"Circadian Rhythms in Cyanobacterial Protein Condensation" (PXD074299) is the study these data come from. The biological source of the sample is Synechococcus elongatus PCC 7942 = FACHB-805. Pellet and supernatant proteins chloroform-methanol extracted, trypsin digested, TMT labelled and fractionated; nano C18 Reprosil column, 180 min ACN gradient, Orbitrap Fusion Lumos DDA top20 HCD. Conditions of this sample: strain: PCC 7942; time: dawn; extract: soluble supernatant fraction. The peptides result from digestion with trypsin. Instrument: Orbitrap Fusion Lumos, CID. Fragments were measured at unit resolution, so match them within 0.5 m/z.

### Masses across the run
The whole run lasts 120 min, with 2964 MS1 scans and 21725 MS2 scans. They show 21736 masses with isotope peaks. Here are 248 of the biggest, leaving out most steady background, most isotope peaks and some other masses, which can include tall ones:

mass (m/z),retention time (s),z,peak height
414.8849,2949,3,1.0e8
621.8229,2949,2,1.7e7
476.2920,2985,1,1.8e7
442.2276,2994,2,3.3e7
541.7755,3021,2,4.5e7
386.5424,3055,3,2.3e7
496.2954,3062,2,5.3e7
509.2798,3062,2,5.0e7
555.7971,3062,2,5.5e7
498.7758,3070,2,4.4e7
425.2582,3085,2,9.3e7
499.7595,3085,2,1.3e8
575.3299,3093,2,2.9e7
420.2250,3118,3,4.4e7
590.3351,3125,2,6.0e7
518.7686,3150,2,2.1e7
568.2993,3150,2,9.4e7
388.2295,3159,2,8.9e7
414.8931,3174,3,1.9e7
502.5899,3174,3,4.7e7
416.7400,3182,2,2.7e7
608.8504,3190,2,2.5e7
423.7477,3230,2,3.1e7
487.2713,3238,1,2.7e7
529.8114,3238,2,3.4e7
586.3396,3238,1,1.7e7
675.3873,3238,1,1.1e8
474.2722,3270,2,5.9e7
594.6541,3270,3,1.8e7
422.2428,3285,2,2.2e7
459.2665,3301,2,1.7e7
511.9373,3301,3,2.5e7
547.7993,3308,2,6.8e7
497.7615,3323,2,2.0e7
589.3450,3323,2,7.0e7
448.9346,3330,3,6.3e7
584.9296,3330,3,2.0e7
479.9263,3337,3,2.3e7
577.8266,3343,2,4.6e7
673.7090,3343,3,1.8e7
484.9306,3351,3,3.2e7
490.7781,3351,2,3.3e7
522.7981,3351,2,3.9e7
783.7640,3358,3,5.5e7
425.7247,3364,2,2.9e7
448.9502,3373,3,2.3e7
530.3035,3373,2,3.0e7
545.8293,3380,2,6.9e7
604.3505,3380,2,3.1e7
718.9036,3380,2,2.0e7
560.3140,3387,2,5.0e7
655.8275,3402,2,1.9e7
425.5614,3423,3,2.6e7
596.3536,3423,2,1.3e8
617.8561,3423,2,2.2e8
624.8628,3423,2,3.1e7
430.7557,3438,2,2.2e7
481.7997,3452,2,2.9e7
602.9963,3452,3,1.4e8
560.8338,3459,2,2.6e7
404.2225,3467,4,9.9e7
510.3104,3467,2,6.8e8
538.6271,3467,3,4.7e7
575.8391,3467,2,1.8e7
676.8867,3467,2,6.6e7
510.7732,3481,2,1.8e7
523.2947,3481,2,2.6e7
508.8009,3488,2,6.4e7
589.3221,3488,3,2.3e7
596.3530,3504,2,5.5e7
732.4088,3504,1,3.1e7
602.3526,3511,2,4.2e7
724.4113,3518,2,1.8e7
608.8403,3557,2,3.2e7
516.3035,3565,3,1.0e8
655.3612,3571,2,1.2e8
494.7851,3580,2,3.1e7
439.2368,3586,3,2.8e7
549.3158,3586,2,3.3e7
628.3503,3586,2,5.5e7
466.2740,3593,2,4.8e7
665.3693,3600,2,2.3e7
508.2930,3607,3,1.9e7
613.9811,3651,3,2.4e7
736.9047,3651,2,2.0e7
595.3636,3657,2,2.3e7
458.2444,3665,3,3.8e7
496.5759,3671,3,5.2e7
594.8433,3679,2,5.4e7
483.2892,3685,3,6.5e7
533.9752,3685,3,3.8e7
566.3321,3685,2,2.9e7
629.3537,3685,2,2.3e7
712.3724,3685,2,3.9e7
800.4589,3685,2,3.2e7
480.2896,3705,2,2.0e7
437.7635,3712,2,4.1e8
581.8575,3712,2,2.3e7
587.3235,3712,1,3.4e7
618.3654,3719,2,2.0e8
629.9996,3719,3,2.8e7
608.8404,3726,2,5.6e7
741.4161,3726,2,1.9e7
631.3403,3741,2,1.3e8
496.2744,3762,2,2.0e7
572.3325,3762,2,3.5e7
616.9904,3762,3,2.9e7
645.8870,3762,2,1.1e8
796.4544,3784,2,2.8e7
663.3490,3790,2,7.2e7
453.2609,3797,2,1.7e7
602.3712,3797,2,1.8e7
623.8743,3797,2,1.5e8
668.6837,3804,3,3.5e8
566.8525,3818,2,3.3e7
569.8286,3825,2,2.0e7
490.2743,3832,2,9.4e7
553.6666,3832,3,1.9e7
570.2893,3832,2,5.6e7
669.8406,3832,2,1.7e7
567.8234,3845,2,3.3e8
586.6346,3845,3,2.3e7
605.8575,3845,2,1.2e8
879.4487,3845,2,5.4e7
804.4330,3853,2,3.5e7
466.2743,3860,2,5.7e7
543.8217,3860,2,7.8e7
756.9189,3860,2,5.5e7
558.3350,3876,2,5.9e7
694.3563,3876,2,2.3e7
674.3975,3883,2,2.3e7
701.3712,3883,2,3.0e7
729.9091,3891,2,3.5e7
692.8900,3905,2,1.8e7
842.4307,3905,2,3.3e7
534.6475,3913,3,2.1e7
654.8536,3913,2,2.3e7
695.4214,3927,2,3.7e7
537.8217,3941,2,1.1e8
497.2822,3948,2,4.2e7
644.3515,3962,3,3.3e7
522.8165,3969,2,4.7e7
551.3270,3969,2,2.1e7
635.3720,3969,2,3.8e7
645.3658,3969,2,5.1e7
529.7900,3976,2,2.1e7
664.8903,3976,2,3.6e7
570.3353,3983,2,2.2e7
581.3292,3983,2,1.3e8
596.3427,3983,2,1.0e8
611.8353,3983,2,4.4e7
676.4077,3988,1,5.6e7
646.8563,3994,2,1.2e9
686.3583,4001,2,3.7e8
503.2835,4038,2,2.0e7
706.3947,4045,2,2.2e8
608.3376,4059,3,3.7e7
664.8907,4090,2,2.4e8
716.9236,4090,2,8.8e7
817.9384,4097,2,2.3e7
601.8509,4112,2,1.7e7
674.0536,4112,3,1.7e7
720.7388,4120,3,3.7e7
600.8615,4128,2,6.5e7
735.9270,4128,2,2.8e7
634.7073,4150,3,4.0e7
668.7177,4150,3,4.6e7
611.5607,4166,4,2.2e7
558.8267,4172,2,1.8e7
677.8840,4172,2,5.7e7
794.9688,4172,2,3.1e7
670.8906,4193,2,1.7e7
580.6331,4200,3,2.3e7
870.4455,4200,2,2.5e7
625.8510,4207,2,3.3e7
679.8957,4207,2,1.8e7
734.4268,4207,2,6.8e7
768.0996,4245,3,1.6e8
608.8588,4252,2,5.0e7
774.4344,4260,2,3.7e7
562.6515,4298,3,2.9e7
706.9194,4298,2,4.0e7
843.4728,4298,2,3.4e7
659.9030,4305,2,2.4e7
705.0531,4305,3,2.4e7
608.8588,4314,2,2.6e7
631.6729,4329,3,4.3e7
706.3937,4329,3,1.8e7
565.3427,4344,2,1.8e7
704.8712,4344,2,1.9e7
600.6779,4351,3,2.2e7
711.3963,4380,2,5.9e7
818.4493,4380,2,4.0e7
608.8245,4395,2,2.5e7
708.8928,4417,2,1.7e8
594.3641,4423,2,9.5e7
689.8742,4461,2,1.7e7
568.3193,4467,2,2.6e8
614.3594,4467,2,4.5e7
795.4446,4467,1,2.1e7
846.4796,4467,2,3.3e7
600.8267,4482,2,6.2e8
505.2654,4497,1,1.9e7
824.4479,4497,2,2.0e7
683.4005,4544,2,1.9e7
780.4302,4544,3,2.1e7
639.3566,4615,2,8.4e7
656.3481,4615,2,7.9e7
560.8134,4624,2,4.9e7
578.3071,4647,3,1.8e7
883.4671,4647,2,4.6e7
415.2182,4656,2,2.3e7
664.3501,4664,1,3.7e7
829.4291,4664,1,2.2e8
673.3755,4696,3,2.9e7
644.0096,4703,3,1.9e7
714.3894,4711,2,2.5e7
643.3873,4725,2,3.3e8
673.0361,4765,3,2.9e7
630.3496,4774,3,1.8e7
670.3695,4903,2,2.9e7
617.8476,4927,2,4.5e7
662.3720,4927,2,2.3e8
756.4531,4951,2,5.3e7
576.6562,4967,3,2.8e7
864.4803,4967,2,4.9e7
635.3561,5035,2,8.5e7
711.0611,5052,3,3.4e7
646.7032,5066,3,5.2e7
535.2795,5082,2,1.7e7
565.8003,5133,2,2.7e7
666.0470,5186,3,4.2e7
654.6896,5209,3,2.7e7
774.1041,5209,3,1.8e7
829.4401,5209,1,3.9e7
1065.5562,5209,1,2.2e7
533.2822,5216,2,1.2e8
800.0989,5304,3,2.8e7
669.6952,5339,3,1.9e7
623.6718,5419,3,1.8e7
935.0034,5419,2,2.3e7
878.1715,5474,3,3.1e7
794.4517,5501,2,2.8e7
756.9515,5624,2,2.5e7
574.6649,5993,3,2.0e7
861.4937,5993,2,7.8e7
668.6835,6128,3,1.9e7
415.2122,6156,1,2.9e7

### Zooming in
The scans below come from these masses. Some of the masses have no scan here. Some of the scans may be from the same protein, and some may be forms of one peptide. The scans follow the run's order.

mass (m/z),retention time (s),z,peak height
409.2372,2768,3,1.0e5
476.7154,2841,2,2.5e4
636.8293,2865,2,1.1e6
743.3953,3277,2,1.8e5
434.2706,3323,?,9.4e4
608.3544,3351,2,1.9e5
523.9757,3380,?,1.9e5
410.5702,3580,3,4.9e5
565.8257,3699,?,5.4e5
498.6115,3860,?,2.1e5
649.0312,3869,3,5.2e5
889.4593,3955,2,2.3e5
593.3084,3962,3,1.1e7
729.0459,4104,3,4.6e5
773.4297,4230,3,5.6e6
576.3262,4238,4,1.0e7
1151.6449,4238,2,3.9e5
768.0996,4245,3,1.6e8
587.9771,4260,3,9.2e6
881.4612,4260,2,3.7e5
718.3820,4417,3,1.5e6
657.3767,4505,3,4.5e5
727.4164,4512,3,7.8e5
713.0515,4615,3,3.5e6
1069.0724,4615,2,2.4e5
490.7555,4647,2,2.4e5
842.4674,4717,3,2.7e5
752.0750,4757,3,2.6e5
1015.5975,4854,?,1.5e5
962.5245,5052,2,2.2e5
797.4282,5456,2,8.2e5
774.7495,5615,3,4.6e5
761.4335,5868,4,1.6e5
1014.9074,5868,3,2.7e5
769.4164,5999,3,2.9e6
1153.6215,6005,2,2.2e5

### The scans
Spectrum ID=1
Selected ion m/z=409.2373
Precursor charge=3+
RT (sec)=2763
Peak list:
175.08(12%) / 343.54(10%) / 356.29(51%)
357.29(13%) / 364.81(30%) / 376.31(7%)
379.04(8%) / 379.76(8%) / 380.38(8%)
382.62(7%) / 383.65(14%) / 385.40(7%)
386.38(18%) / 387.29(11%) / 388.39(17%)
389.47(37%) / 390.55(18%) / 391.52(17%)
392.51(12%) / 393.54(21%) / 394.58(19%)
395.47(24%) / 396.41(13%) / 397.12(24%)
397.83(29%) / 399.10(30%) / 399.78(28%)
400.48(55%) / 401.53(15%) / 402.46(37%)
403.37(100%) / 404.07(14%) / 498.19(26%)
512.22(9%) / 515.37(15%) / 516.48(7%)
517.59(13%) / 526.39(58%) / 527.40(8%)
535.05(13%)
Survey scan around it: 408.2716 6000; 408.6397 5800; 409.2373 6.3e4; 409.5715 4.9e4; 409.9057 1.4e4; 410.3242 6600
Labelled peaks:
175.08: y1
498.19: y4
356.29: y6^2+
386.38: b1
515.37: b2
364.81: b4^2+
526.39: b7^2+
403.37: precursor-18^3+
516.48: b2 isotope
Leading candidate: (+229.16)-REGRPPER, very likely, 95%
From: Polyribonucleotide nucleotidyltransferase (pnp, Q31KE9)

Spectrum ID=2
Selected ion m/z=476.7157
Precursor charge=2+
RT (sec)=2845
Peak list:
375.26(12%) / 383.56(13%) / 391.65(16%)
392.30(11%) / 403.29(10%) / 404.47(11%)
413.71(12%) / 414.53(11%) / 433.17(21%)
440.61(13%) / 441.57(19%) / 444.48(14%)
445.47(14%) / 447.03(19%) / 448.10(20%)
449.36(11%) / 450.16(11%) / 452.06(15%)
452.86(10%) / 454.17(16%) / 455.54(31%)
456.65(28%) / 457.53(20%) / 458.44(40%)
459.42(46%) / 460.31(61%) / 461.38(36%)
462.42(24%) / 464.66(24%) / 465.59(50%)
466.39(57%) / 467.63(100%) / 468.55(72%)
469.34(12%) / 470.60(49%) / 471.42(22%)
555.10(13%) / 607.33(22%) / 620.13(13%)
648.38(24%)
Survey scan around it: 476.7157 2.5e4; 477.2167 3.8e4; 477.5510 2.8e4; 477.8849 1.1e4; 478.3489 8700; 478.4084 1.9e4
Labelled peaks:
403.29: y5
460.31: y6
607.33: y7 or b8
467.63: precursor-18^2+
Leading candidate: SGGGSFGGGGGR, likely, 70%
From: RNA-binding region RNP-1 (Synpcc7942_0679, Q31QF8), if the peptide is right

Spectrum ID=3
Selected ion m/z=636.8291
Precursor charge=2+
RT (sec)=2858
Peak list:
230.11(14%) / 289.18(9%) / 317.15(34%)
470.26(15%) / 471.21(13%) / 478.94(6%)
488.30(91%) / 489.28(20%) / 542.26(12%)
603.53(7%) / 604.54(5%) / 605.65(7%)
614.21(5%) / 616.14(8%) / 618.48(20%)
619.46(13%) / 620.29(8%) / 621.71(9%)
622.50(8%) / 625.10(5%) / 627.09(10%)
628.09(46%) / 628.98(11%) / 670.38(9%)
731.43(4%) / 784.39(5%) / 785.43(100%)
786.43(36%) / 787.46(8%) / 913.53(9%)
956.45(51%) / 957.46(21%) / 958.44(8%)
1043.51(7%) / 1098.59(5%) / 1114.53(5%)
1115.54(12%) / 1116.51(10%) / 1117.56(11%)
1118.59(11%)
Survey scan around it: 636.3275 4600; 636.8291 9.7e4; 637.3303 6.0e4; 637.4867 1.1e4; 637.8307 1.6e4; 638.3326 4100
Labelled peaks:
488.30: y4
731.43: y6
956.45: y8
478.94: y8^2+
317.15: b1
542.26: b3
670.38: b4
785.43: b5
913.53: b6
1098.59: b8
289.18: a1
628.09: precursor-18^2+
489.28: y4 isotope
786.43: b5 isotope
957.46: y8 isotope
Leading candidate: (+229.16)-SPQQDQQGR, near certain, 99%
From: GST N-terminal domain-containing protein (Synpcc7942_0771, Q31Q66)

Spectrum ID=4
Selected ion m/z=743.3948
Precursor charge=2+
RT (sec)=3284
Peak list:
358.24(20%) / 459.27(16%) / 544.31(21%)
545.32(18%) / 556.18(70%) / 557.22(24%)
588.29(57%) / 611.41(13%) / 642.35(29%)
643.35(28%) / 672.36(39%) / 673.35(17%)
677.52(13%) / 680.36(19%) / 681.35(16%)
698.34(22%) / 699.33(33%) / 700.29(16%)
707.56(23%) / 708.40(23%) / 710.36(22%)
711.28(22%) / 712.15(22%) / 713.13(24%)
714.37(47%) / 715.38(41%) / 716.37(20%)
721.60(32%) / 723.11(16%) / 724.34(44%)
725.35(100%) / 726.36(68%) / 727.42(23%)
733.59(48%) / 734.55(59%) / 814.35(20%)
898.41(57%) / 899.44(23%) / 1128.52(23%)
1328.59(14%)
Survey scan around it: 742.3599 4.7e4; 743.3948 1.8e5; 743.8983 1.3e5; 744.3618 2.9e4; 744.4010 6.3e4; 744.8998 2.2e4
Labelled peaks:
544.31: y5
672.36: y6
898.41: y8
1128.52: y10
358.24: b1
459.27: b2
588.29: b3
814.35: b5
734.55: precursor-18^2+
673.35: y6 isotope
899.44: y8 isotope
Leading candidate: (+229.16)-QTEPEQAGQLR, near certain, 99%
From: VOC domain-containing protein (Synpcc7942_0709, Q31QC8)

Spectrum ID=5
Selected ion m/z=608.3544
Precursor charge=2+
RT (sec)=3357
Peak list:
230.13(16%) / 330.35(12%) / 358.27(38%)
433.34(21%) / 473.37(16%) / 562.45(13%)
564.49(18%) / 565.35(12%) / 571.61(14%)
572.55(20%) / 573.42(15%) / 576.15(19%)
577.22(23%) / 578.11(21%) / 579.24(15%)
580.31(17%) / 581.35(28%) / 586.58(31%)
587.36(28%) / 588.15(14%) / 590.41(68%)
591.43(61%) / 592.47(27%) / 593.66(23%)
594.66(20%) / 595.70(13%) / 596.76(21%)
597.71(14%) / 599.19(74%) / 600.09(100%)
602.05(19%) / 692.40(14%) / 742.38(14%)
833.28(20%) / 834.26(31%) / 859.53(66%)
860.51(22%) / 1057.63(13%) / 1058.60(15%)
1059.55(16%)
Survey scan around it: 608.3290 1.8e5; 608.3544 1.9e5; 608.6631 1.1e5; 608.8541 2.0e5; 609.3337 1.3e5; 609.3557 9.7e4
Labelled peaks:
473.37: y4
586.58: y5
599.19: precursor-18^2+
Leading candidate: (+229.16)-SQANLQAVR, very likely, 90%
From: Photosystem II protein PsbQ (Synpcc7942_1678, Q31ML1)

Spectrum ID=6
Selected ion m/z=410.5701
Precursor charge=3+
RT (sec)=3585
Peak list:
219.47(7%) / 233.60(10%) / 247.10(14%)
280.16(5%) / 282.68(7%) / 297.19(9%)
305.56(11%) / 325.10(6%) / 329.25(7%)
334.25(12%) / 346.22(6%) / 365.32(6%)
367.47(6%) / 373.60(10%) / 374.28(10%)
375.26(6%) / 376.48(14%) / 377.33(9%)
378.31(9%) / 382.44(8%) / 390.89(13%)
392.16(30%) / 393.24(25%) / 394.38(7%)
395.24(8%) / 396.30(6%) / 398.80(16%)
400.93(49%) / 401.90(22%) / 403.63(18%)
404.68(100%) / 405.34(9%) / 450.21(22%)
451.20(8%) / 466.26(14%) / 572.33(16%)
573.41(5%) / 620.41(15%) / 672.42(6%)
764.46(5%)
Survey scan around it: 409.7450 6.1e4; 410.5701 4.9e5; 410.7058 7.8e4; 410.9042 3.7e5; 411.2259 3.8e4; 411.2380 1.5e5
Labelled peaks:
450.21: y3
620.41: y5
764.46: y7
329.25: b1
466.26: b2
233.60: b2^2+
305.56: b4^2+
334.25: b5^2+
390.89: b6^2+
404.68: precursor-18^3+
Leading candidate: (+229.16)-VHGSGLFQR, near certain, 98%
From: Polyribonucleotide nucleotidyltransferase (pnp, Q31KE9)

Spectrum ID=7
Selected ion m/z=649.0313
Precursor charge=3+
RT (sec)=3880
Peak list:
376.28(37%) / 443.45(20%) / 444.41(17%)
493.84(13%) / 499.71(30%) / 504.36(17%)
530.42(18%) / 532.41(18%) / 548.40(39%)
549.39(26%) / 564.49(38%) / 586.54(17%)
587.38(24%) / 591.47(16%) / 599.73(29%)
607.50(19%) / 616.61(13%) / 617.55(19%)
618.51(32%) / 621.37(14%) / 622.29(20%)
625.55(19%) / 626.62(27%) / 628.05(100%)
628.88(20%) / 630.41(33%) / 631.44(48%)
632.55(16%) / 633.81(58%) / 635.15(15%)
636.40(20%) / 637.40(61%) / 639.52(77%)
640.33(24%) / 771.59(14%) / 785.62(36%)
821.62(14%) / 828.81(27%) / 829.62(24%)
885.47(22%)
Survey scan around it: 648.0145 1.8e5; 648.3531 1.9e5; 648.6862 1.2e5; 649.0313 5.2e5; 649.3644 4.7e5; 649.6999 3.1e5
Labelled peaks:
376.28: y1
504.36: y2
618.51: y3
530.42: b3
885.47: b6
443.45: b6^2+
499.71: b7^2+
564.49: b8^2+
785.62: b12^2+
Leading candidate: (+229.16)-QATINQLEAENQK(+229.16), very likely, 90%
From: DZANK-type domain-containing protein (Synpcc7942_1402, Q31ND7)

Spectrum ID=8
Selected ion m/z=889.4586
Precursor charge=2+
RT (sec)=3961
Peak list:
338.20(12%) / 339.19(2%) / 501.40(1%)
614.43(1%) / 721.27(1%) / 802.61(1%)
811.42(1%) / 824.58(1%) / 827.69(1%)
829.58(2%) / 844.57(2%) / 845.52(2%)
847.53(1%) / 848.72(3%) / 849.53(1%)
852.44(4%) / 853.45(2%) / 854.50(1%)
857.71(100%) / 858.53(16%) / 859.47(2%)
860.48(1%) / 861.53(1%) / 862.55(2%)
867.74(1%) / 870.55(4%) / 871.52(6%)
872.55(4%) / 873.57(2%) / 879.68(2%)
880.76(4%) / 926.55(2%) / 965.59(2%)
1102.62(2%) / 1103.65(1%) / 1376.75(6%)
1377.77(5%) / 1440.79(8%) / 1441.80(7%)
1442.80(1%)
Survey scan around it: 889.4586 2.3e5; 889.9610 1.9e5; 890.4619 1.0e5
Labelled peaks:
338.20: y2
852.44: y7
1102.62: y9
926.55: b6
1440.79: b11
853.45: y7 isotope
1103.65: y9 isotope
1441.80: b11 isotope
Leading candidate: (+229.16)-EGM(+15.99)IHISQIADYR, very likely, 90%
From: Polyribonucleotide nucleotidyltransferase (pnp, Q31KE9)

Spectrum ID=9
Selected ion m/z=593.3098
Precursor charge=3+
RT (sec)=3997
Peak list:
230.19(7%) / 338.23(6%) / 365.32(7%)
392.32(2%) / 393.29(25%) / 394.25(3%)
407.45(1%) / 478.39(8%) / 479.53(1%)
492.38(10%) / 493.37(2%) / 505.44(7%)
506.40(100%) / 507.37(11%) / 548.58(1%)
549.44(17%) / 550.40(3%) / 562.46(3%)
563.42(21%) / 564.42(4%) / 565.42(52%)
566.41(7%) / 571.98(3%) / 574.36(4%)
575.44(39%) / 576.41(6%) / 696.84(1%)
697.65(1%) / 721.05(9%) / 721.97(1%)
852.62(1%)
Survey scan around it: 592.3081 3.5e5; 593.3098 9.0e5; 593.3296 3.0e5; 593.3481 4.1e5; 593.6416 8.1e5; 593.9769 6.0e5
Labelled peaks:
338.23: y2
563.42: b3
721.05: b11^2+
562.46: b8-18^2+
564.42: b3 isotope
Leading candidate: (+229.16)-EGM(+15.99)IHISQIADYR, very likely, 90%
From: Polyribonucleotide nucleotidyltransferase (pnp, Q31KE9)

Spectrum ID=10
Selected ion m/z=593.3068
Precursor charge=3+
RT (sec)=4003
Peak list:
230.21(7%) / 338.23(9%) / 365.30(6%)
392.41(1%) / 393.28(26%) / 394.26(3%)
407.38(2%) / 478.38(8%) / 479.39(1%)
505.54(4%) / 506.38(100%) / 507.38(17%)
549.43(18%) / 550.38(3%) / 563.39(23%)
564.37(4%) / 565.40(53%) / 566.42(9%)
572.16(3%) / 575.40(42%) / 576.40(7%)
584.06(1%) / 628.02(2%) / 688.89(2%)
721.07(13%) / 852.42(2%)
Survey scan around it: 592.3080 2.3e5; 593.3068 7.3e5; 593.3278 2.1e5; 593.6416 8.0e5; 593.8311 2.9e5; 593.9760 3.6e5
Same precursor as scan 9 and at about the same time. Shared peaks include that scan's b3, b11^2+ and y2.
Labelled peaks:
338.23: y2
852.42: y7
563.39: b3
407.38: b5^2+
721.07: b11^2+
564.37: b3 isotope
Leading candidate: (+229.16)-EGM(+15.99)IHISQIADYR, near certain, 99%
From: Polyribonucleotide nucleotidyltransferase (pnp, Q31KE9)

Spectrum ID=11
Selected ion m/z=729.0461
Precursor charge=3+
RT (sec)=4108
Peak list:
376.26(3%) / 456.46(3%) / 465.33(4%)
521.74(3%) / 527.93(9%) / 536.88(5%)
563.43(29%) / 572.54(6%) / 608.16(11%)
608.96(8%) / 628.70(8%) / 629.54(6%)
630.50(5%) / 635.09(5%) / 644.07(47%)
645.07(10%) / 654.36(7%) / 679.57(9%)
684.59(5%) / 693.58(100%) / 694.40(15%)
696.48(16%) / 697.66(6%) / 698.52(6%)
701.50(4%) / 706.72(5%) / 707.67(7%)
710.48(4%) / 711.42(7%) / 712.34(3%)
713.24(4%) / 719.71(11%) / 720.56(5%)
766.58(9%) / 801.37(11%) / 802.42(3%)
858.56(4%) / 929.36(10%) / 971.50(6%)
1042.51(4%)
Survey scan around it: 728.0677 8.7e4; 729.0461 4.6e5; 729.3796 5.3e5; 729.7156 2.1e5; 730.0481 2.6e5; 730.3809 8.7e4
Labelled peaks:
376.26: y1
654.36: y3
929.36: y5
465.33: y5^2+
1042.51: y6
521.74: y6^2+
608.16: y8^2+
858.56: b7
971.50: b8
536.88: b9^2+
766.58: b13^2+
527.93: b9-18^2+
563.43: b10-18^2+
801.37: y4 or b6
Leading candidate: (+229.16)-VAGTDQGITALQM(+15.99)DM(+31.99)K(+229.16), toss-up, 40%
From: Polyribonucleotide nucleotidyltransferase (pnp, Q31KE9), if the peptide is right

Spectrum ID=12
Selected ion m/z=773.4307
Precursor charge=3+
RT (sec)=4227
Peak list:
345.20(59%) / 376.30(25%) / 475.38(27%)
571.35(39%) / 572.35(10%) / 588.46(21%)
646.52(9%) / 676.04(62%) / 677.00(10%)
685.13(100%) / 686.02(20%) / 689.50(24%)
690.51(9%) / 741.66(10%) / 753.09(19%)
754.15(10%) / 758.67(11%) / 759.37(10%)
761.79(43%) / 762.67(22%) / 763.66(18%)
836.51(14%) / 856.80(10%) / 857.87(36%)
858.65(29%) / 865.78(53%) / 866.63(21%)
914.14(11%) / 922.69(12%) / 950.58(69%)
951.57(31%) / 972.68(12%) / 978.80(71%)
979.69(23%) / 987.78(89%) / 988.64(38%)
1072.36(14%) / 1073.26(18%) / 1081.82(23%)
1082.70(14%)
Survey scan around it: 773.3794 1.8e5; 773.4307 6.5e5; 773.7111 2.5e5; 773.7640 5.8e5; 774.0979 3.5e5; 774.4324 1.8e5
Labelled peaks:
376.30: y1
475.38: y2
588.46: y3
689.50: y4
836.51: y5
950.58: y6
676.04: y10^2+
987.78: y15^2+
345.20: b1
571.35: b3
685.13: b10^2+
922.69: b14^2+
865.78: b13^2+ or y13-18^2+
572.35: b3 isotope
690.51: y4 isotope
951.57: y6 isotope
Leading candidate: (+229.16)-DPEQRP(+15.99)ITADNFTIVK(+229.16), long shot, 35% or (+229.16)-DP(+15.99)EQRPITADNFTIVK(+229.16), long shot, 30%
From: Uncharacterized protein (Synpcc7942_1434, Q31NA5), if the peptide is right

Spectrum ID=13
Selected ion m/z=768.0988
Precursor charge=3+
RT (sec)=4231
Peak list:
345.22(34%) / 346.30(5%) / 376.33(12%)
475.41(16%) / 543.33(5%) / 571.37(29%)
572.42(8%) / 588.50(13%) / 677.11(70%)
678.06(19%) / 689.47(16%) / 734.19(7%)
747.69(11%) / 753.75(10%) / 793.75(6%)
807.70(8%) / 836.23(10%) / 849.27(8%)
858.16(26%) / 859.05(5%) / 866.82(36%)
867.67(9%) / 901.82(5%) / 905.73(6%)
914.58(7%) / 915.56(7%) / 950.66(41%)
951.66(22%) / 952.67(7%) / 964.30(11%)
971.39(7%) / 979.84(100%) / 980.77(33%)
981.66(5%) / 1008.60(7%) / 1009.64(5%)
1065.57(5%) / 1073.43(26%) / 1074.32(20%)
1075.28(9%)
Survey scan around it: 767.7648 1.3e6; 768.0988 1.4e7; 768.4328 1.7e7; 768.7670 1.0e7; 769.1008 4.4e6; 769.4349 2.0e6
Labelled peaks:
376.33: y1
475.41: y2
588.50: y3
689.47: y4
950.66: y6
866.82: y13^2+
979.84: y15^2+
345.22: b1
571.37: b3
677.11: b10^2+
734.19: b11^2+
807.70: b12^2+
858.16: b13^2+
914.58: b14^2+
964.30: b15^2+
793.75: y12-18^2+
905.73: b14-18^2+
543.33: a3
572.42: b3 isotope
951.66: y6 isotope
Leading candidate: (+229.16)-DPEQRPITADNFTIVK(+229.16), near certain, 99%
From: Uncharacterized protein (Synpcc7942_1434, Q31NA5)

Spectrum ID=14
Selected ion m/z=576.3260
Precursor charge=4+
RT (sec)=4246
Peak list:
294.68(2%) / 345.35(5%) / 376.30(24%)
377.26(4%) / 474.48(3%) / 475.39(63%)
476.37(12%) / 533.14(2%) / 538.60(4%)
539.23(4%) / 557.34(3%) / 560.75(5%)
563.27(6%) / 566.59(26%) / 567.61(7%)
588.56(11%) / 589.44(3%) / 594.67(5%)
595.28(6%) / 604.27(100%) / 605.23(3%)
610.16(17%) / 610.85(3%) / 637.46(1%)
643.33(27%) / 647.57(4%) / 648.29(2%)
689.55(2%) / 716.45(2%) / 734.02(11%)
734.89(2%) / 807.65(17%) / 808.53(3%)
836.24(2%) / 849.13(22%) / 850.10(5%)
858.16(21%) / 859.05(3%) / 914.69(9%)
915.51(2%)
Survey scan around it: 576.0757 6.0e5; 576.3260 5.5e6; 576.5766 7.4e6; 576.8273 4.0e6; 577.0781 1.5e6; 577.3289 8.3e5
Same neutral mass as scan 13, at another charge and at about the same time. The peaks in common include scan 13's b11^2+, b12^2+, b13^2+, b14^2+, y1, y2, y3 and y4.
Labelled peaks:
376.30: y1
475.39: y2
588.56: y3
689.55: y4
734.02: b11^2+
807.65: b12^2+
858.16: b13^2+
914.69: b14^2+
849.13: b13-18^2+
377.26: y1 isotope
476.37: y2 isotope
589.44: y3 isotope
Leading candidate: (+229.16)-DPEQRPITADNFTIVK(+229.16), near certain, 99%
From: Uncharacterized protein (Synpcc7942_1434, Q31NA5)

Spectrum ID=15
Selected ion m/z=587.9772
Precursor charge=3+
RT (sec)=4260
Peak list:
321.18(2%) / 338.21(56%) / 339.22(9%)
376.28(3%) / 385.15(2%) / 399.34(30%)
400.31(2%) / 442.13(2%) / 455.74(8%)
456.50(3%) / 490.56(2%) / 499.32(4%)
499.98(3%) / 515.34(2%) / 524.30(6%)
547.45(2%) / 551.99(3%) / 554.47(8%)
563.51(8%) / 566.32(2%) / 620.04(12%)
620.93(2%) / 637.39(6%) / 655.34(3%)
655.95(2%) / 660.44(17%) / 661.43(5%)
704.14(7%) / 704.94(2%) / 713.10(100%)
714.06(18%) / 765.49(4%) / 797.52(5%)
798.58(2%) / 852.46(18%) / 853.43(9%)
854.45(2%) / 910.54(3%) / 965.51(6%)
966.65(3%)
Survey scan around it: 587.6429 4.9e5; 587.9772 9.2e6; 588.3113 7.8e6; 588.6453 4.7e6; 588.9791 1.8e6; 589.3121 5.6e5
Relative to scan 10, the neutral mass is about 15.99 Da lighter. Shared peaks include scan 10's y2 and y7. Moved by the same mass, divided by the ion's charge: that scan's b5^2+ to 399.34, b11^2+ to 713.10.
Labelled peaks:
338.21: y2
524.30: y4
637.39: y5
765.49: y6
852.46: y7
965.51: y8
551.99: y9^2+
660.44: b4
797.52: b5
399.34: b5^2+
910.54: b6
455.74: b6^2+
499.32: b7^2+
563.51: b8^2+
620.04: b9^2+
655.34: b10^2+
713.10: b11^2+
321.18: y2-17
554.47: b8-18^2+
661.43: b4 isotope
798.58: b5 isotope
853.43: y7 isotope
966.65: y8 isotope
Leading candidate: (+229.16)-EGMIHISQIADYR, near certain, 99%
From: Polyribonucleotide nucleotidyltransferase (pnp, Q31KE9)

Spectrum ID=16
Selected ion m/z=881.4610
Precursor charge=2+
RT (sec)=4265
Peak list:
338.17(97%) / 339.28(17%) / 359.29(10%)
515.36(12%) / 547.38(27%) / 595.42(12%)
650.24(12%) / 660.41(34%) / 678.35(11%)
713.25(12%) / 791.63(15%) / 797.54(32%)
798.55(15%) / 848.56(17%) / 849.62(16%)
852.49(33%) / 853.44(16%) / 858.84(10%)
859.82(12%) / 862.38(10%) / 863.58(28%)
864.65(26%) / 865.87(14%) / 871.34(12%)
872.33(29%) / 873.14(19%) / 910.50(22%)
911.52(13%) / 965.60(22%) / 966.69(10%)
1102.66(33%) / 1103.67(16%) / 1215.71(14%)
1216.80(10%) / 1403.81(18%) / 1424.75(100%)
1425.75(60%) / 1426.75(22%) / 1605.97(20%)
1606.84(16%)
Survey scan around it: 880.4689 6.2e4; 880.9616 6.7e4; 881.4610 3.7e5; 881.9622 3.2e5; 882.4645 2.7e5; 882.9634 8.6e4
Same neutral mass as scan 15, at another charge and at about the same time. Shared peaks include that scan's b4, b5, b6, b11^2+, y2, y7 and y8.
Labelled peaks:
338.17: y2
852.49: y7
965.60: y8
1102.66: y9
1215.71: y10
1403.81: y12
359.29: b1
547.38: b3
660.41: b4
797.54: b5
910.50: b6
1424.75: b11
713.25: b11^2+
798.55: b5 isotope
853.44: y7 isotope
911.52: b6 isotope
966.69: y8 isotope
1103.67: y9 isotope
1216.80: y10 isotope
1425.75: b11 isotope
Leading candidate: (+229.16)-EGMIHISQIADYR, near certain, 99%
From: Polyribonucleotide nucleotidyltransferase (pnp, Q31KE9)

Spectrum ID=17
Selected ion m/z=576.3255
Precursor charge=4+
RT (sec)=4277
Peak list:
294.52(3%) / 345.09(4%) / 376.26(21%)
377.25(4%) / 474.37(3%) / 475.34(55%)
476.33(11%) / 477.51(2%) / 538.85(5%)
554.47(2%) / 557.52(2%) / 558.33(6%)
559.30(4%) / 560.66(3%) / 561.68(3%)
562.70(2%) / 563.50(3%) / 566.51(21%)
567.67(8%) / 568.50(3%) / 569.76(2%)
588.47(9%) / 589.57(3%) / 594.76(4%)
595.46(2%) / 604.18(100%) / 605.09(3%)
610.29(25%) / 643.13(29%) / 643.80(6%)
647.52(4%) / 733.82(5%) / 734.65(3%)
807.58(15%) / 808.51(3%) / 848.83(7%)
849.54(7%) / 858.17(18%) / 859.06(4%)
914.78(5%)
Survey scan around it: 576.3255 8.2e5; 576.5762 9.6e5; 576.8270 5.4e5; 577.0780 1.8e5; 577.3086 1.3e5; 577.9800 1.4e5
The same neutral mass as scan 13, at another charge. The peaks in common include that scan's b11^2+, b12^2+, b13^2+, y1, y2 and y3.
Labelled peaks:
376.26: y1
475.34: y2
588.47: y3
733.82: b11^2+
807.58: b12^2+
858.17: b13^2+
610.29: b9-18^2+ or y9-18^2+
377.25: y1 isotope
476.33: y2 isotope
589.57: y3 isotope
Leading candidate: (+229.16)-DPEQRPITADNFTIVK(+229.16), near certain, 99%
From: Uncharacterized protein (Synpcc7942_1434, Q31NA5)

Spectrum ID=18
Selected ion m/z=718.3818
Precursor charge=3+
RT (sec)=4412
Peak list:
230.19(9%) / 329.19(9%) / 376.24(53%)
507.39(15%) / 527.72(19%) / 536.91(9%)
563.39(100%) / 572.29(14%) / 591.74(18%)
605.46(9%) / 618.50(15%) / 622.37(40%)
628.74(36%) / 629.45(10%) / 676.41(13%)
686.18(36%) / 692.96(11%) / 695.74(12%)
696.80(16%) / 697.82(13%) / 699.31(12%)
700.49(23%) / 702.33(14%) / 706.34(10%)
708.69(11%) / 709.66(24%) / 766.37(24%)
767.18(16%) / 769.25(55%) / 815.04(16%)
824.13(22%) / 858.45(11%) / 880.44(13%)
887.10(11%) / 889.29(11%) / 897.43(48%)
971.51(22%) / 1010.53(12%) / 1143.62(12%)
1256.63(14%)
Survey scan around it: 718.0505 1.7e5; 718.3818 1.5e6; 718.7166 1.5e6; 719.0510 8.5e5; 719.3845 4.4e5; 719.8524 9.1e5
Labelled peaks:
376.24: y1
507.39: y2
622.37: y3
769.25: y4
897.43: y5
1010.53: y6
591.74: y8^2+
329.19: b1
858.45: b7
971.51: b8
536.91: b9^2+
1143.62: b10
572.29: b10^2+
1256.63: b11
628.74: b11^2+
692.96: b12^2+
766.37: b13^2+
824.13: b14^2+
889.29: b15^2+
527.72: b9-18^2+
563.39: b10-18^2+
815.04: b14-18^2+
880.44: b15-18^2+ or y5-17
Leading candidate: (+229.16)-VAGTDQGITALQM(+15.99)DMK(+229.16), near certain, 99%
From: Polyribonucleotide nucleotidyltransferase (pnp, Q31KE9)

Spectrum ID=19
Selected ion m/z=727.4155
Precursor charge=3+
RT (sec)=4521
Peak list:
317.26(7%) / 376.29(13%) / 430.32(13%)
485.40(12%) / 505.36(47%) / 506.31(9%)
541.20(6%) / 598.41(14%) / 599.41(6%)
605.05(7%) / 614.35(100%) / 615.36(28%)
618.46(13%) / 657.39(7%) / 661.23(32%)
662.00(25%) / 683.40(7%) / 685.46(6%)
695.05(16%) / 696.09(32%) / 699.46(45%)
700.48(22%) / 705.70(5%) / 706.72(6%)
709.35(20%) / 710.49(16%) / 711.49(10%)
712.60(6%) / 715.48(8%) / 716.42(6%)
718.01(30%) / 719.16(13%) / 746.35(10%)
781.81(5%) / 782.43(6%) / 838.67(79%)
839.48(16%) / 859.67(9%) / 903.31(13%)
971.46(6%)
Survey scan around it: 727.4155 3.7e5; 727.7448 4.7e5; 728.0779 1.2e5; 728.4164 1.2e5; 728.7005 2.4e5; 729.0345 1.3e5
Labelled peaks:
376.29: y1
505.36: y2
618.46: y3
746.35: y4
859.67: y5
430.32: b2
605.05: b9^2+
661.23: b10^2+
718.01: b11^2+
781.81: b12^2+
838.67: b13^2+
903.31: b14^2+
506.31: y2 isotope
Leading candidate: (+229.16)-TVPTYSDSQILQIEK(+229.16), very likely, 90%
From: Photosystem II protein PsbQ (Synpcc7942_1678, Q31ML1)

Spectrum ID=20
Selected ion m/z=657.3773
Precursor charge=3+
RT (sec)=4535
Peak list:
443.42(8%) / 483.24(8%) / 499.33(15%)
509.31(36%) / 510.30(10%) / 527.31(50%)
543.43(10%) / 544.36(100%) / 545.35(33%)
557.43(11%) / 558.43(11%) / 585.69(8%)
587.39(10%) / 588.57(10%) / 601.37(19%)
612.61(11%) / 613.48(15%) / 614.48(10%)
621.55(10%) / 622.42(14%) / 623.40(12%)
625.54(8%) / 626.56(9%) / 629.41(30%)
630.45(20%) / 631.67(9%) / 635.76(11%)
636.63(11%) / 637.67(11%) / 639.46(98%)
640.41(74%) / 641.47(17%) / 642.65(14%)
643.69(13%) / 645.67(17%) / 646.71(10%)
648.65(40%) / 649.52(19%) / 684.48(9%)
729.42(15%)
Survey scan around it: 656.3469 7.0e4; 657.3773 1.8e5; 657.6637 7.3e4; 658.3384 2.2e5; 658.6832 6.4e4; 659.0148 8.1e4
Labelled peaks: none
Leading candidate: no peptide assigned

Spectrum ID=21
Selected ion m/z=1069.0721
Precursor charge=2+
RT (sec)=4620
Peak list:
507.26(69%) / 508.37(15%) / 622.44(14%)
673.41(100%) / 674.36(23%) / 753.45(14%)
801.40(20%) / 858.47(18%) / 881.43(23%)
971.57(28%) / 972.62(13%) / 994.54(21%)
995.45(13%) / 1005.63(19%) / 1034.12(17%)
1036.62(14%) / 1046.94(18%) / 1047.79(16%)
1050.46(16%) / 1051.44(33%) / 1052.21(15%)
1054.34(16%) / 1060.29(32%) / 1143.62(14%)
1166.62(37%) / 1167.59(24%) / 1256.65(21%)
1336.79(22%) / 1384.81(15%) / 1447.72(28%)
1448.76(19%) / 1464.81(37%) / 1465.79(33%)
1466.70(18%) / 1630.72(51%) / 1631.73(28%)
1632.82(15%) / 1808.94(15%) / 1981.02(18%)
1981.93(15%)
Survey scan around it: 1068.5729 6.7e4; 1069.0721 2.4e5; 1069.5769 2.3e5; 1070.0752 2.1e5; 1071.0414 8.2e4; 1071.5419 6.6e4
Relative to scan 18, this peptide measures about 15.99 Da lighter. Shared peaks include that scan's b7, b8, b10, b11, y2 and y3. Shifted by that mass: scan 18's y4 to 753.45, y5 to 881.43, y6 to 994.54.
Labelled peaks:
507.26: y2
622.44: y3
753.45: y4
881.43: y5
994.54: y6
1166.62: y8
1336.79: y10
1464.81: y11
1808.94: y15
673.41: b5
801.40: b6
858.47: b7
971.57: b8
1143.62: b10
1256.65: b11
1384.81: b12
1630.72: b14
1447.72: y11-17
1060.29: precursor-18^2+
508.37: y2 isotope
674.36: b5 isotope
972.62: b8 isotope
995.45: y6 isotope
1167.59: y8 isotope
1448.76: y11-17 isotope
1465.79: y11 isotope
1631.73: b14 isotope
Leading candidate: (+229.16)-VAGTDQGITALQMDMK(+229.16), near certain, 99%
From: Polyribonucleotide nucleotidyltransferase (pnp, Q31KE9)

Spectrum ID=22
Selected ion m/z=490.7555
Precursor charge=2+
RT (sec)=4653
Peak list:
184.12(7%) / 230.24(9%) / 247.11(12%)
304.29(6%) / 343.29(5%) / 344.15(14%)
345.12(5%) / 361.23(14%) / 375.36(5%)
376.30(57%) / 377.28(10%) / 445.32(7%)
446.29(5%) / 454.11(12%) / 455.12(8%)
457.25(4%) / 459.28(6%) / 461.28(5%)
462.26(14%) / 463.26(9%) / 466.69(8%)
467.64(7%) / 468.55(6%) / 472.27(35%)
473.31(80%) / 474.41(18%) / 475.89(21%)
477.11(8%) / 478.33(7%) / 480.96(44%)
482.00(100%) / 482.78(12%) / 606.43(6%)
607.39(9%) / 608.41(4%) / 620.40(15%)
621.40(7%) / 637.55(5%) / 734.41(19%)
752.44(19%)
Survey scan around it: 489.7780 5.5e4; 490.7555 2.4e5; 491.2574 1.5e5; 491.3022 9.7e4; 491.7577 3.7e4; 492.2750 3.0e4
Labelled peaks:
304.29: y2
462.26: b2
343.29: y3-18
344.15: y3-17
361.23: y3 or b1
620.40: b4 or y6
482.00: precursor-18^2+
Leading candidate: (+229.16)-MTASGER, toss-up, 45%
From: Uncharacterized protein (Synpcc7942_2549, Q31K40), if the peptide is right

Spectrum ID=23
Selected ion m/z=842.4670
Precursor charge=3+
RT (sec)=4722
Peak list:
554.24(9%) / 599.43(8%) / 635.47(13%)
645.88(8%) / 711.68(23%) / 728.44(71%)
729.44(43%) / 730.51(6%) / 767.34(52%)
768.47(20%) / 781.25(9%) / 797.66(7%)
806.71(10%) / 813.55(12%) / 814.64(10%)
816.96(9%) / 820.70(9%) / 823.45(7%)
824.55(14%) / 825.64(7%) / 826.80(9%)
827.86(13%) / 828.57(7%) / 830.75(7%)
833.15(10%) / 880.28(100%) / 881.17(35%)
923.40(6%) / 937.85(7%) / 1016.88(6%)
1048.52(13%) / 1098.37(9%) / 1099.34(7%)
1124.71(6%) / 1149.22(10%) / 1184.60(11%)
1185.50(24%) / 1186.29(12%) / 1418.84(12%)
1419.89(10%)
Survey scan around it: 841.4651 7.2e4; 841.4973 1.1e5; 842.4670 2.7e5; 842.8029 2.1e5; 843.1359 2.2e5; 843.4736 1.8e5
Labelled peaks:
1418.84: y14
880.28: y17^2+
937.85: y18^2+
1016.88: y20^2+
1098.37: y21^2+
767.34: b5
554.24: b8^2+
728.44: b12-18^2+
781.25: y7 or b13^2+
768.47: b5 isotope
1419.89: y14 isotope
Leading candidate: (+229.16)-TYGTN(+0.98)AIRPIGVSAITVVGSYR, long shot, 25%
From: Uncharacterized protein (Synpcc7942_1434, Q31NA5), if the peptide is right

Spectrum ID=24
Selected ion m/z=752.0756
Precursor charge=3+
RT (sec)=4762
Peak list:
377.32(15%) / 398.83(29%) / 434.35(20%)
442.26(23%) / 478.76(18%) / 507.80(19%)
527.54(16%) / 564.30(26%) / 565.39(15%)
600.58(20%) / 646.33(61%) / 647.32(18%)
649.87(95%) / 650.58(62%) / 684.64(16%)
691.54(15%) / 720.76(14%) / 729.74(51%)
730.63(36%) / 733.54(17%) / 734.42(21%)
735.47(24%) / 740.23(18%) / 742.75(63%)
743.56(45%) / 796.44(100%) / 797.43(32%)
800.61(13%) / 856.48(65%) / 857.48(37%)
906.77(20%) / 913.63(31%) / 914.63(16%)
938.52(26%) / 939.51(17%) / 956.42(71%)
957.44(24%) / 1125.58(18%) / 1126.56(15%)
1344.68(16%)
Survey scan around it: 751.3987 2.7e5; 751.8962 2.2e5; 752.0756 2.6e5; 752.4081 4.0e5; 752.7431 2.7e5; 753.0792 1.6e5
Labelled peaks:
377.32: y3
434.35: y4
796.44: y8
398.83: y8^2+
956.42: y9
478.76: y9^2+
800.61: b6
913.63: b7
600.58: b10^2+
649.87: b11^2+
729.74: b12^2+
938.52: y9-18
797.43: y8 isotope
914.63: b7 isotope
957.44: y9 isotope
Leading candidate: (+229.16)-AALTTLITGQVC(+57.02)PPPAGSDR, very likely, 90%
From: GST N-terminal domain-containing protein (Synpcc7942_0771, Q31Q66)

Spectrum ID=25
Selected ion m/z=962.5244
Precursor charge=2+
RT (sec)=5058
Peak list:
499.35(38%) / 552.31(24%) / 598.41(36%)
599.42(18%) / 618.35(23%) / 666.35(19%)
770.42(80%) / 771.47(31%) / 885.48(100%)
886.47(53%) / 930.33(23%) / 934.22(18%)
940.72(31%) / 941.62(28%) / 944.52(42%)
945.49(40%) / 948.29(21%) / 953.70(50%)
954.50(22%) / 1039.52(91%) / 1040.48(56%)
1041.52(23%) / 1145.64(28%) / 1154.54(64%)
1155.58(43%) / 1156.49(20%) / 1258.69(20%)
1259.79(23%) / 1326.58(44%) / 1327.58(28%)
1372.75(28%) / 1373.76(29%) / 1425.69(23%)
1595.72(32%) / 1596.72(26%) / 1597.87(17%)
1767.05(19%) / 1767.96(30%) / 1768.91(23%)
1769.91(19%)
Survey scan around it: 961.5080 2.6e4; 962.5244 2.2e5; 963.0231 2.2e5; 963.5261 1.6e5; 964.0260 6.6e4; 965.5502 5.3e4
Labelled peaks:
552.31: y4
666.35: y5
1039.52: y8
1154.54: y9
1326.58: y11
1425.69: y12
1595.72: y14
499.35: b3
598.41: b4
770.42: b6
885.48: b7
1145.64: b9
1258.69: b10
1372.75: b11
953.70: precursor-18^2+
599.42: b4 isotope
771.47: b6 isotope
886.47: b7 isotope
1040.48: y8 isotope
1155.58: y9 isotope
1327.58: y11 isotope
1373.76: b11 isotope
1596.72: y14 isotope
Leading candidate: (+229.16)-VGLVGDDFIINP(+15.99)TYR, likely, 70%
From: Polyribonucleotide nucleotidyltransferase (pnp, Q31KE9), if the peptide is right

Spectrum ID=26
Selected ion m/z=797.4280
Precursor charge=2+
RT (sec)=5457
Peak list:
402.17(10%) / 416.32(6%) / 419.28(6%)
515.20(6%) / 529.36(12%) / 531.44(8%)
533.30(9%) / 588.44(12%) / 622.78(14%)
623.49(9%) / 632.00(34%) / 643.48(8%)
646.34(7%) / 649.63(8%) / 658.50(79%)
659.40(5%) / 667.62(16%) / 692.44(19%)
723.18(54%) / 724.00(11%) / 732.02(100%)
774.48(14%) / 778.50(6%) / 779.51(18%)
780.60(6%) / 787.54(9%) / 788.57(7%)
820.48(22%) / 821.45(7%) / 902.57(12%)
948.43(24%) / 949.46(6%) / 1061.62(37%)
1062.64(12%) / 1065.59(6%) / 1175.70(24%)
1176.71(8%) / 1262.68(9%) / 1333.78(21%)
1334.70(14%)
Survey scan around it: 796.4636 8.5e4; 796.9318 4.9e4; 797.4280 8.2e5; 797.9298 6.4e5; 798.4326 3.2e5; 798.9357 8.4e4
Labelled peaks:
419.28: y4
533.30: y5
646.34: y6
774.48: y7
902.57: y8
1065.59: y9
416.32: b1
529.36: b2
692.44: b3
820.48: b4
948.43: b5
1061.62: b6
1175.70: b7
1262.68: b8
1333.78: b9
515.20: y5-18
821.45: b4 isotope
949.46: b5 isotope
1062.64: b6 isotope
1176.71: b7 isotope
1334.70: b9 isotope
Leading candidate: (+229.16)-WLYQQLNSAEL, near certain, 99%
From: ADP-ribose pyrophosphatase (Synpcc7942_2271, Q31KW8)

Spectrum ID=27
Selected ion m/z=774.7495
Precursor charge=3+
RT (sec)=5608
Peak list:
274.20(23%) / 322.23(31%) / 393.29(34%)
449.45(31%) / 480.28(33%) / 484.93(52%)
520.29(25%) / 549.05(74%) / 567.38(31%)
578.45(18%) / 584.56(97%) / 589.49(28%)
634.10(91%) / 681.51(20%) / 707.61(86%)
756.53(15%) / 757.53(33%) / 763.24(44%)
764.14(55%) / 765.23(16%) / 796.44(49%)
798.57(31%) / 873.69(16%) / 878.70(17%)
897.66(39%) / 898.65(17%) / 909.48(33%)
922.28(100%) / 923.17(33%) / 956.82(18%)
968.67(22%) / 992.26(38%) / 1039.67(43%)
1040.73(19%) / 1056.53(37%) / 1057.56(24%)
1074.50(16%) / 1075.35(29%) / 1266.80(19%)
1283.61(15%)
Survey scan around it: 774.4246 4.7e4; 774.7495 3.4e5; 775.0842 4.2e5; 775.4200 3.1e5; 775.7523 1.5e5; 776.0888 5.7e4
Labelled peaks:
322.23: y2
393.29: y3
480.28: y4
567.38: y5
681.51: y6
796.44: y7
909.48: y8
1056.53: y9
578.45: y10^2+
1283.61: y12
763.24: y15^2+
798.57: b6
897.66: b7
968.67: b8
1039.67: b9
549.05: b10^2+
584.56: b11^2+
1266.80: b12
634.10: b12^2+
707.61: b13^2+
764.14: b14^2+
878.70: b16^2+
922.28: b17^2+
1074.50: b20^2+
956.82: b18-18^2+
992.26: b19-18^2+
898.65: b7 isotope
1040.73: b9 isotope
1057.56: y9 isotope
Leading candidate: (+229.16)-ALAEAIVAAGAVM(+15.99)IDNSSAFR, near certain, 99%
From: Aspartate-semialdehyde dehydrogenase (asd, Q31M41)

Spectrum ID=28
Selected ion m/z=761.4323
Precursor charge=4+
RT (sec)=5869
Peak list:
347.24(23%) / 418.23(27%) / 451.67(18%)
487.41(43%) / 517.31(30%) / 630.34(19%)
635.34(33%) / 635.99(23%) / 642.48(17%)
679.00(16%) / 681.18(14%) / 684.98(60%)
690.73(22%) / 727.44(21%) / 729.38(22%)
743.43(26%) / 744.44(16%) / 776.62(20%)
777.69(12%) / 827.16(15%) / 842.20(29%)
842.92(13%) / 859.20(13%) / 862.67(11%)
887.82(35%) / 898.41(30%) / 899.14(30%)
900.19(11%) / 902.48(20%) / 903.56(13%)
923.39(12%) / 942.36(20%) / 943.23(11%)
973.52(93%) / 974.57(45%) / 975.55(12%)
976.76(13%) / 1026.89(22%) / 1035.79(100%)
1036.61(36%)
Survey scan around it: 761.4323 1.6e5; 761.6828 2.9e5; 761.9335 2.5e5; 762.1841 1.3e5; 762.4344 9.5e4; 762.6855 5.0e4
Labelled peaks:
347.24: y3
418.23: y4
517.31: y5
630.34: y6
729.38: y7
681.18: y14^2+
859.20: y18^2+
887.82: y19^2+
1035.79: y22^2+
642.48: b4
902.48: b6
973.52: b7
487.41: b7^2+
635.34: b10^2+
842.20: b15^2+
898.41: b16^2+
776.62: b14-18^2+
727.44: a5
903.56: b6 isotope
974.57: b7 isotope
Leading candidate: (+229.16)-LELGLFAPQAGGSVLISSGDTAVLVAATR, very likely, 90%
From: Polyribonucleotide nucleotidyltransferase (pnp, Q31KE9)

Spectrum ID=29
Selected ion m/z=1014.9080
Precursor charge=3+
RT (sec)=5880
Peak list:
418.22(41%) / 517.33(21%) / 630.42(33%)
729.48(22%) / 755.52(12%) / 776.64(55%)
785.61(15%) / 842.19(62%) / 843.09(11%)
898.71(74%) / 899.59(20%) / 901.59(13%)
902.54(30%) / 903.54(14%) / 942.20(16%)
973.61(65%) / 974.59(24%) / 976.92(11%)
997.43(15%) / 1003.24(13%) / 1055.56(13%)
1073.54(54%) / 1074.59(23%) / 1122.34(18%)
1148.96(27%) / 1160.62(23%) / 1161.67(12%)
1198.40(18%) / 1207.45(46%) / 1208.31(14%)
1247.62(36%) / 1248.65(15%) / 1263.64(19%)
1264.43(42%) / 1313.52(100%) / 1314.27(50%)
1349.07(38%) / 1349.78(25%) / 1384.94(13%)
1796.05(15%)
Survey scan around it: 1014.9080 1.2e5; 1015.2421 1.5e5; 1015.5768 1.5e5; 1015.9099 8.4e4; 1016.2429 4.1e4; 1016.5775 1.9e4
Same neutral mass as scan 28, at another charge and at about the same time. The peaks in common include scan 28's b6, b7, b15^2+, b16^2+, y4, y5, y6 and y7.
Labelled peaks:
418.22: y4
517.33: y5
630.42: y6
729.48: y7
901.59: y9
1073.54: y11
1160.62: y12
1247.62: y13
755.52: b5
902.54: b6
973.61: b7
785.61: b14^2+
842.19: b15^2+
1796.05: b16
898.71: b16^2+
942.20: b17^2+
1122.34: b21^2+
1207.45: b23^2+
1263.64: b24^2+
1313.52: b25^2+
1349.07: b26^2+
1055.56: y11-18
776.64: b14-18^2+
1198.40: b23-18^2+
903.54: b6 isotope
974.59: b7 isotope
1074.59: y11 isotope
1161.67: y12 isotope
1248.65: y13 isotope
Leading candidate: (+229.16)-LELGLFAPQAGGSVLISSGDTAVLVAATR, very likely, 90%
From: Polyribonucleotide nucleotidyltransferase (pnp, Q31KE9)

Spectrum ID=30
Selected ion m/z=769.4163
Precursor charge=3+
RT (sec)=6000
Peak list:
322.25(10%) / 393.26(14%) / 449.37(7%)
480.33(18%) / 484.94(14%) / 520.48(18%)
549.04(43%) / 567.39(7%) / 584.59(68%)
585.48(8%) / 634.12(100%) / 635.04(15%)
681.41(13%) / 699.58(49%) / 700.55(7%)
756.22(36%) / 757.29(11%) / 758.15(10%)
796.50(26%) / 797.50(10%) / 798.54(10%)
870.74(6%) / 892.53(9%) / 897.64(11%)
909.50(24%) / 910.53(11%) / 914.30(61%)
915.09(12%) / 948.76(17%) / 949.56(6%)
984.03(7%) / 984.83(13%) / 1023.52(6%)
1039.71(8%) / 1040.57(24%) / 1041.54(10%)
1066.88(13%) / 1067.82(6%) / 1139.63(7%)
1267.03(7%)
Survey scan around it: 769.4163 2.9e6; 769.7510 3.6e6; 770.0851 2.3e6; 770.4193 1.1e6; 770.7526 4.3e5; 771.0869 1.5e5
Against scan 27, this peptide measures about 16.00 Da lighter. The peaks in common include scan 27's b12^2+, y2, y3, y4, y5, y6, y7 and y8. Shifted by that mass, divided by the ion's charge: that scan's b13^2+ to 699.58, b14^2+ to 756.22, b16^2+ to 870.74, b17^2+ to 914.30, b20^2+ to 1066.88.
Labelled peaks:
322.25: y2
393.26: y3
480.33: y4
567.39: y5
681.41: y6
796.50: y7
909.50: y8
1040.57: y9
1139.63: y10
798.54: b6
897.64: b7
449.37: b7^2+
484.94: b8^2+
1039.71: b9
549.04: b10^2+
584.59: b11^2+
634.12: b12^2+
699.58: b13^2+
756.22: b14^2+
870.74: b16^2+
914.30: b17^2+
1066.88: b20^2+
892.53: y8-17
1023.52: y9-17
948.76: b18-18^2+
984.03: b19-18^2+
797.50: y7 isotope
910.53: y8 isotope
1041.54: y9 isotope
Leading candidate: (+229.16)-ALAEAIVAAGAVMIDNSSAFR, near certain, 99%
From: Aspartate-semialdehyde dehydrogenase (asd, Q31M41)

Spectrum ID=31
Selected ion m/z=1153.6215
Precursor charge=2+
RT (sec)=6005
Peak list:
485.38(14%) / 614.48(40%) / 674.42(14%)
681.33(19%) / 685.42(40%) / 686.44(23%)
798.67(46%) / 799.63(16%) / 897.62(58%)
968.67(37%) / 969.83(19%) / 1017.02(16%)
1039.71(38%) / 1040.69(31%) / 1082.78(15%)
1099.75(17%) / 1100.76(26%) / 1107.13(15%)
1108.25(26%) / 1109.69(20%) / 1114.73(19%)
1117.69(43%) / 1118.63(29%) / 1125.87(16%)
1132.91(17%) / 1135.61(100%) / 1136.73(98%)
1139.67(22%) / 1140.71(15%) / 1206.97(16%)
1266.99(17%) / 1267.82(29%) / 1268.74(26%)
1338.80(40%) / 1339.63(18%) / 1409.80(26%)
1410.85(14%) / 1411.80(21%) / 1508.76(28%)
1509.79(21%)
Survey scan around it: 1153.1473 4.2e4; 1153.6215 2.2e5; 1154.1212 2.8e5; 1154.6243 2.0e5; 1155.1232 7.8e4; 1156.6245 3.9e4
Same neutral mass as scan 30, in a different charge state and at about the same time. Recurring here: that scan's b6, b7, b9, y6 and y10.
Labelled peaks:
681.33: y6
1139.67: y10
1267.82: y12
1338.80: y13
1409.80: y14
1508.76: y15
485.38: b3
614.48: b4
685.42: b5
798.67: b6
897.62: b7
968.67: b8
1039.71: b9
1266.99: b12
799.63: b6 isotope
969.83: b8 isotope
1140.71: y10 isotope
1268.74: y12 isotope
1339.63: y13 isotope
1410.85: y14 isotope
1509.79: y15 isotope
Leading candidate: (+229.16)-ALAEAIVAAGAVMIDNSSAFR, near certain, 99%
From: Aspartate-semialdehyde dehydrogenase (asd, Q31M41)

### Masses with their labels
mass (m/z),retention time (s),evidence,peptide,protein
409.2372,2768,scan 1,(+229.16)-REGRPPER,pnp
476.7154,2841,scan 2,SGGGSFGGGGGR (uncertain),"RNA-binding region RNP-1 (Q31QF8), if the peptide is right"
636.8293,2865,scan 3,(+229.16)-SPQQDQQGR,GST N-terminal domain-containing protein (Q31Q66)
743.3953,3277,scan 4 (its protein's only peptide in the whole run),(+229.16)-QTEPEQAGQLR,VOC domain-containing protein (Q31QC8) (rests on one peptide)
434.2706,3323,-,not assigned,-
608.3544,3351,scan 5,(+229.16)-SQANLQAVR,Photosystem II protein PsbQ (Q31ML1)
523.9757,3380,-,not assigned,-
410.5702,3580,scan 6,(+229.16)-VHGSGLFQR,pnp
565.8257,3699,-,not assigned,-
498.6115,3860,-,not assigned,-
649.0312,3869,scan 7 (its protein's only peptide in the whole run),(+229.16)-QATINQLEAENQK(+229.16),DZANK-type domain-containing protein (Q31ND7) (rests on one peptide)
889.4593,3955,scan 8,(+229.16)-EGM(+15.99)IHISQIADYR,pnp
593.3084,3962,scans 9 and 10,(+229.16)-EGM(+15.99)IHISQIADYR,pnp
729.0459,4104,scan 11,(+229.16)-VAGTDQGITALQM(+15.99)DM(+31.99)K(+229.16) (only a guess),"pnp, if the peptide is right"
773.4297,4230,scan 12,(+229.16)-DPEQRP(+15.99)ITADNFTIVK(+229.16) (only a guess),"Uncharacterized protein (Q31NA5), if the peptide is right"
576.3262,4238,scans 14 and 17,(+229.16)-DPEQRPITADNFTIVK(+229.16),Uncharacterized protein (Q31NA5)
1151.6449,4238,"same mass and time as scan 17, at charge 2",(+229.16)-DPEQRPITADNFTIVK(+229.16),Uncharacterized protein (Q31NA5)
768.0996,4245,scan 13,(+229.16)-DPEQRPITADNFTIVK(+229.16),Uncharacterized protein (Q31NA5)
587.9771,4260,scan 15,(+229.16)-EGMIHISQIADYR,pnp
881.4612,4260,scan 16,(+229.16)-EGMIHISQIADYR,pnp
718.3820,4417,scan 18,(+229.16)-VAGTDQGITALQM(+15.99)DMK(+229.16),pnp
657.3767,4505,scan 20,not assigned,-
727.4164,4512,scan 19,(+229.16)-TVPTYSDSQILQIEK(+229.16),Photosystem II protein PsbQ (Q31ML1)
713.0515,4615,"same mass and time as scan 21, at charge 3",(+229.16)-VAGTDQGITALQMDMK(+229.16),pnp
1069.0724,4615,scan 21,(+229.16)-VAGTDQGITALQMDMK(+229.16),pnp
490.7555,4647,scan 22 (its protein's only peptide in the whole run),(+229.16)-MTASGER (only a guess),"Uncharacterized protein (Q31K40), if the peptide is right (rests on one peptide)"
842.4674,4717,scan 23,(+229.16)-TYGTN(+0.98)AIRPIGVSAITVVGSYR (only a guess),"Uncharacterized protein (Q31NA5), if the peptide is right"
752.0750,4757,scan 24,(+229.16)-AALTTLITGQVC(+57.02)PPPAGSDR,GST N-terminal domain-containing protein (Q31Q66)
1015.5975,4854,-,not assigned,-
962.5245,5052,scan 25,(+229.16)-VGLVGDDFIINP(+15.99)TYR (uncertain),"pnp, if the peptide is right"
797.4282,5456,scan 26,(+229.16)-WLYQQLNSAEL,ADP-ribose pyrophosphatase (Q31KW8)
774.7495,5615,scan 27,(+229.16)-ALAEAIVAAGAVM(+15.99)IDNSSAFR,asd
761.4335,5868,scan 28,(+229.16)-LELGLFAPQAGGSVLISSGDTAVLVAATR,pnp
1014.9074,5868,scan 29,(+229.16)-LELGLFAPQAGGSVLISSGDTAVLVAATR,pnp
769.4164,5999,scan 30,(+229.16)-ALAEAIVAAGAVMIDNSSAFR,asd
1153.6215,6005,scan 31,(+229.16)-ALAEAIVAAGAVMIDNSSAFR,asd

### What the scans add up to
- Scans 1, 6, 8, 9, 10, 15, 16, 18, 21, 28 and 29: 5 peptides of Polyribonucleotide nucleotidyltransferase (pnp, Q31KE9). These scans cover residues 17-45, 78-85, 346-354, 504-519 and 655-667 of its 716 residues. Scans 11 and 25 may belong here too.
- Scans 3 and 24: 2 peptides of GST N-terminal domain-containing protein (Synpcc7942_0771, Q31Q66). These scans cover residues 157-165 and 324-343 of its 404 residues.
- Scans 5 and 19: 2 peptides of Photosystem II protein PsbQ (Synpcc7942_1678, Q31ML1). These scans cover residues 61-84 of its 180 residues.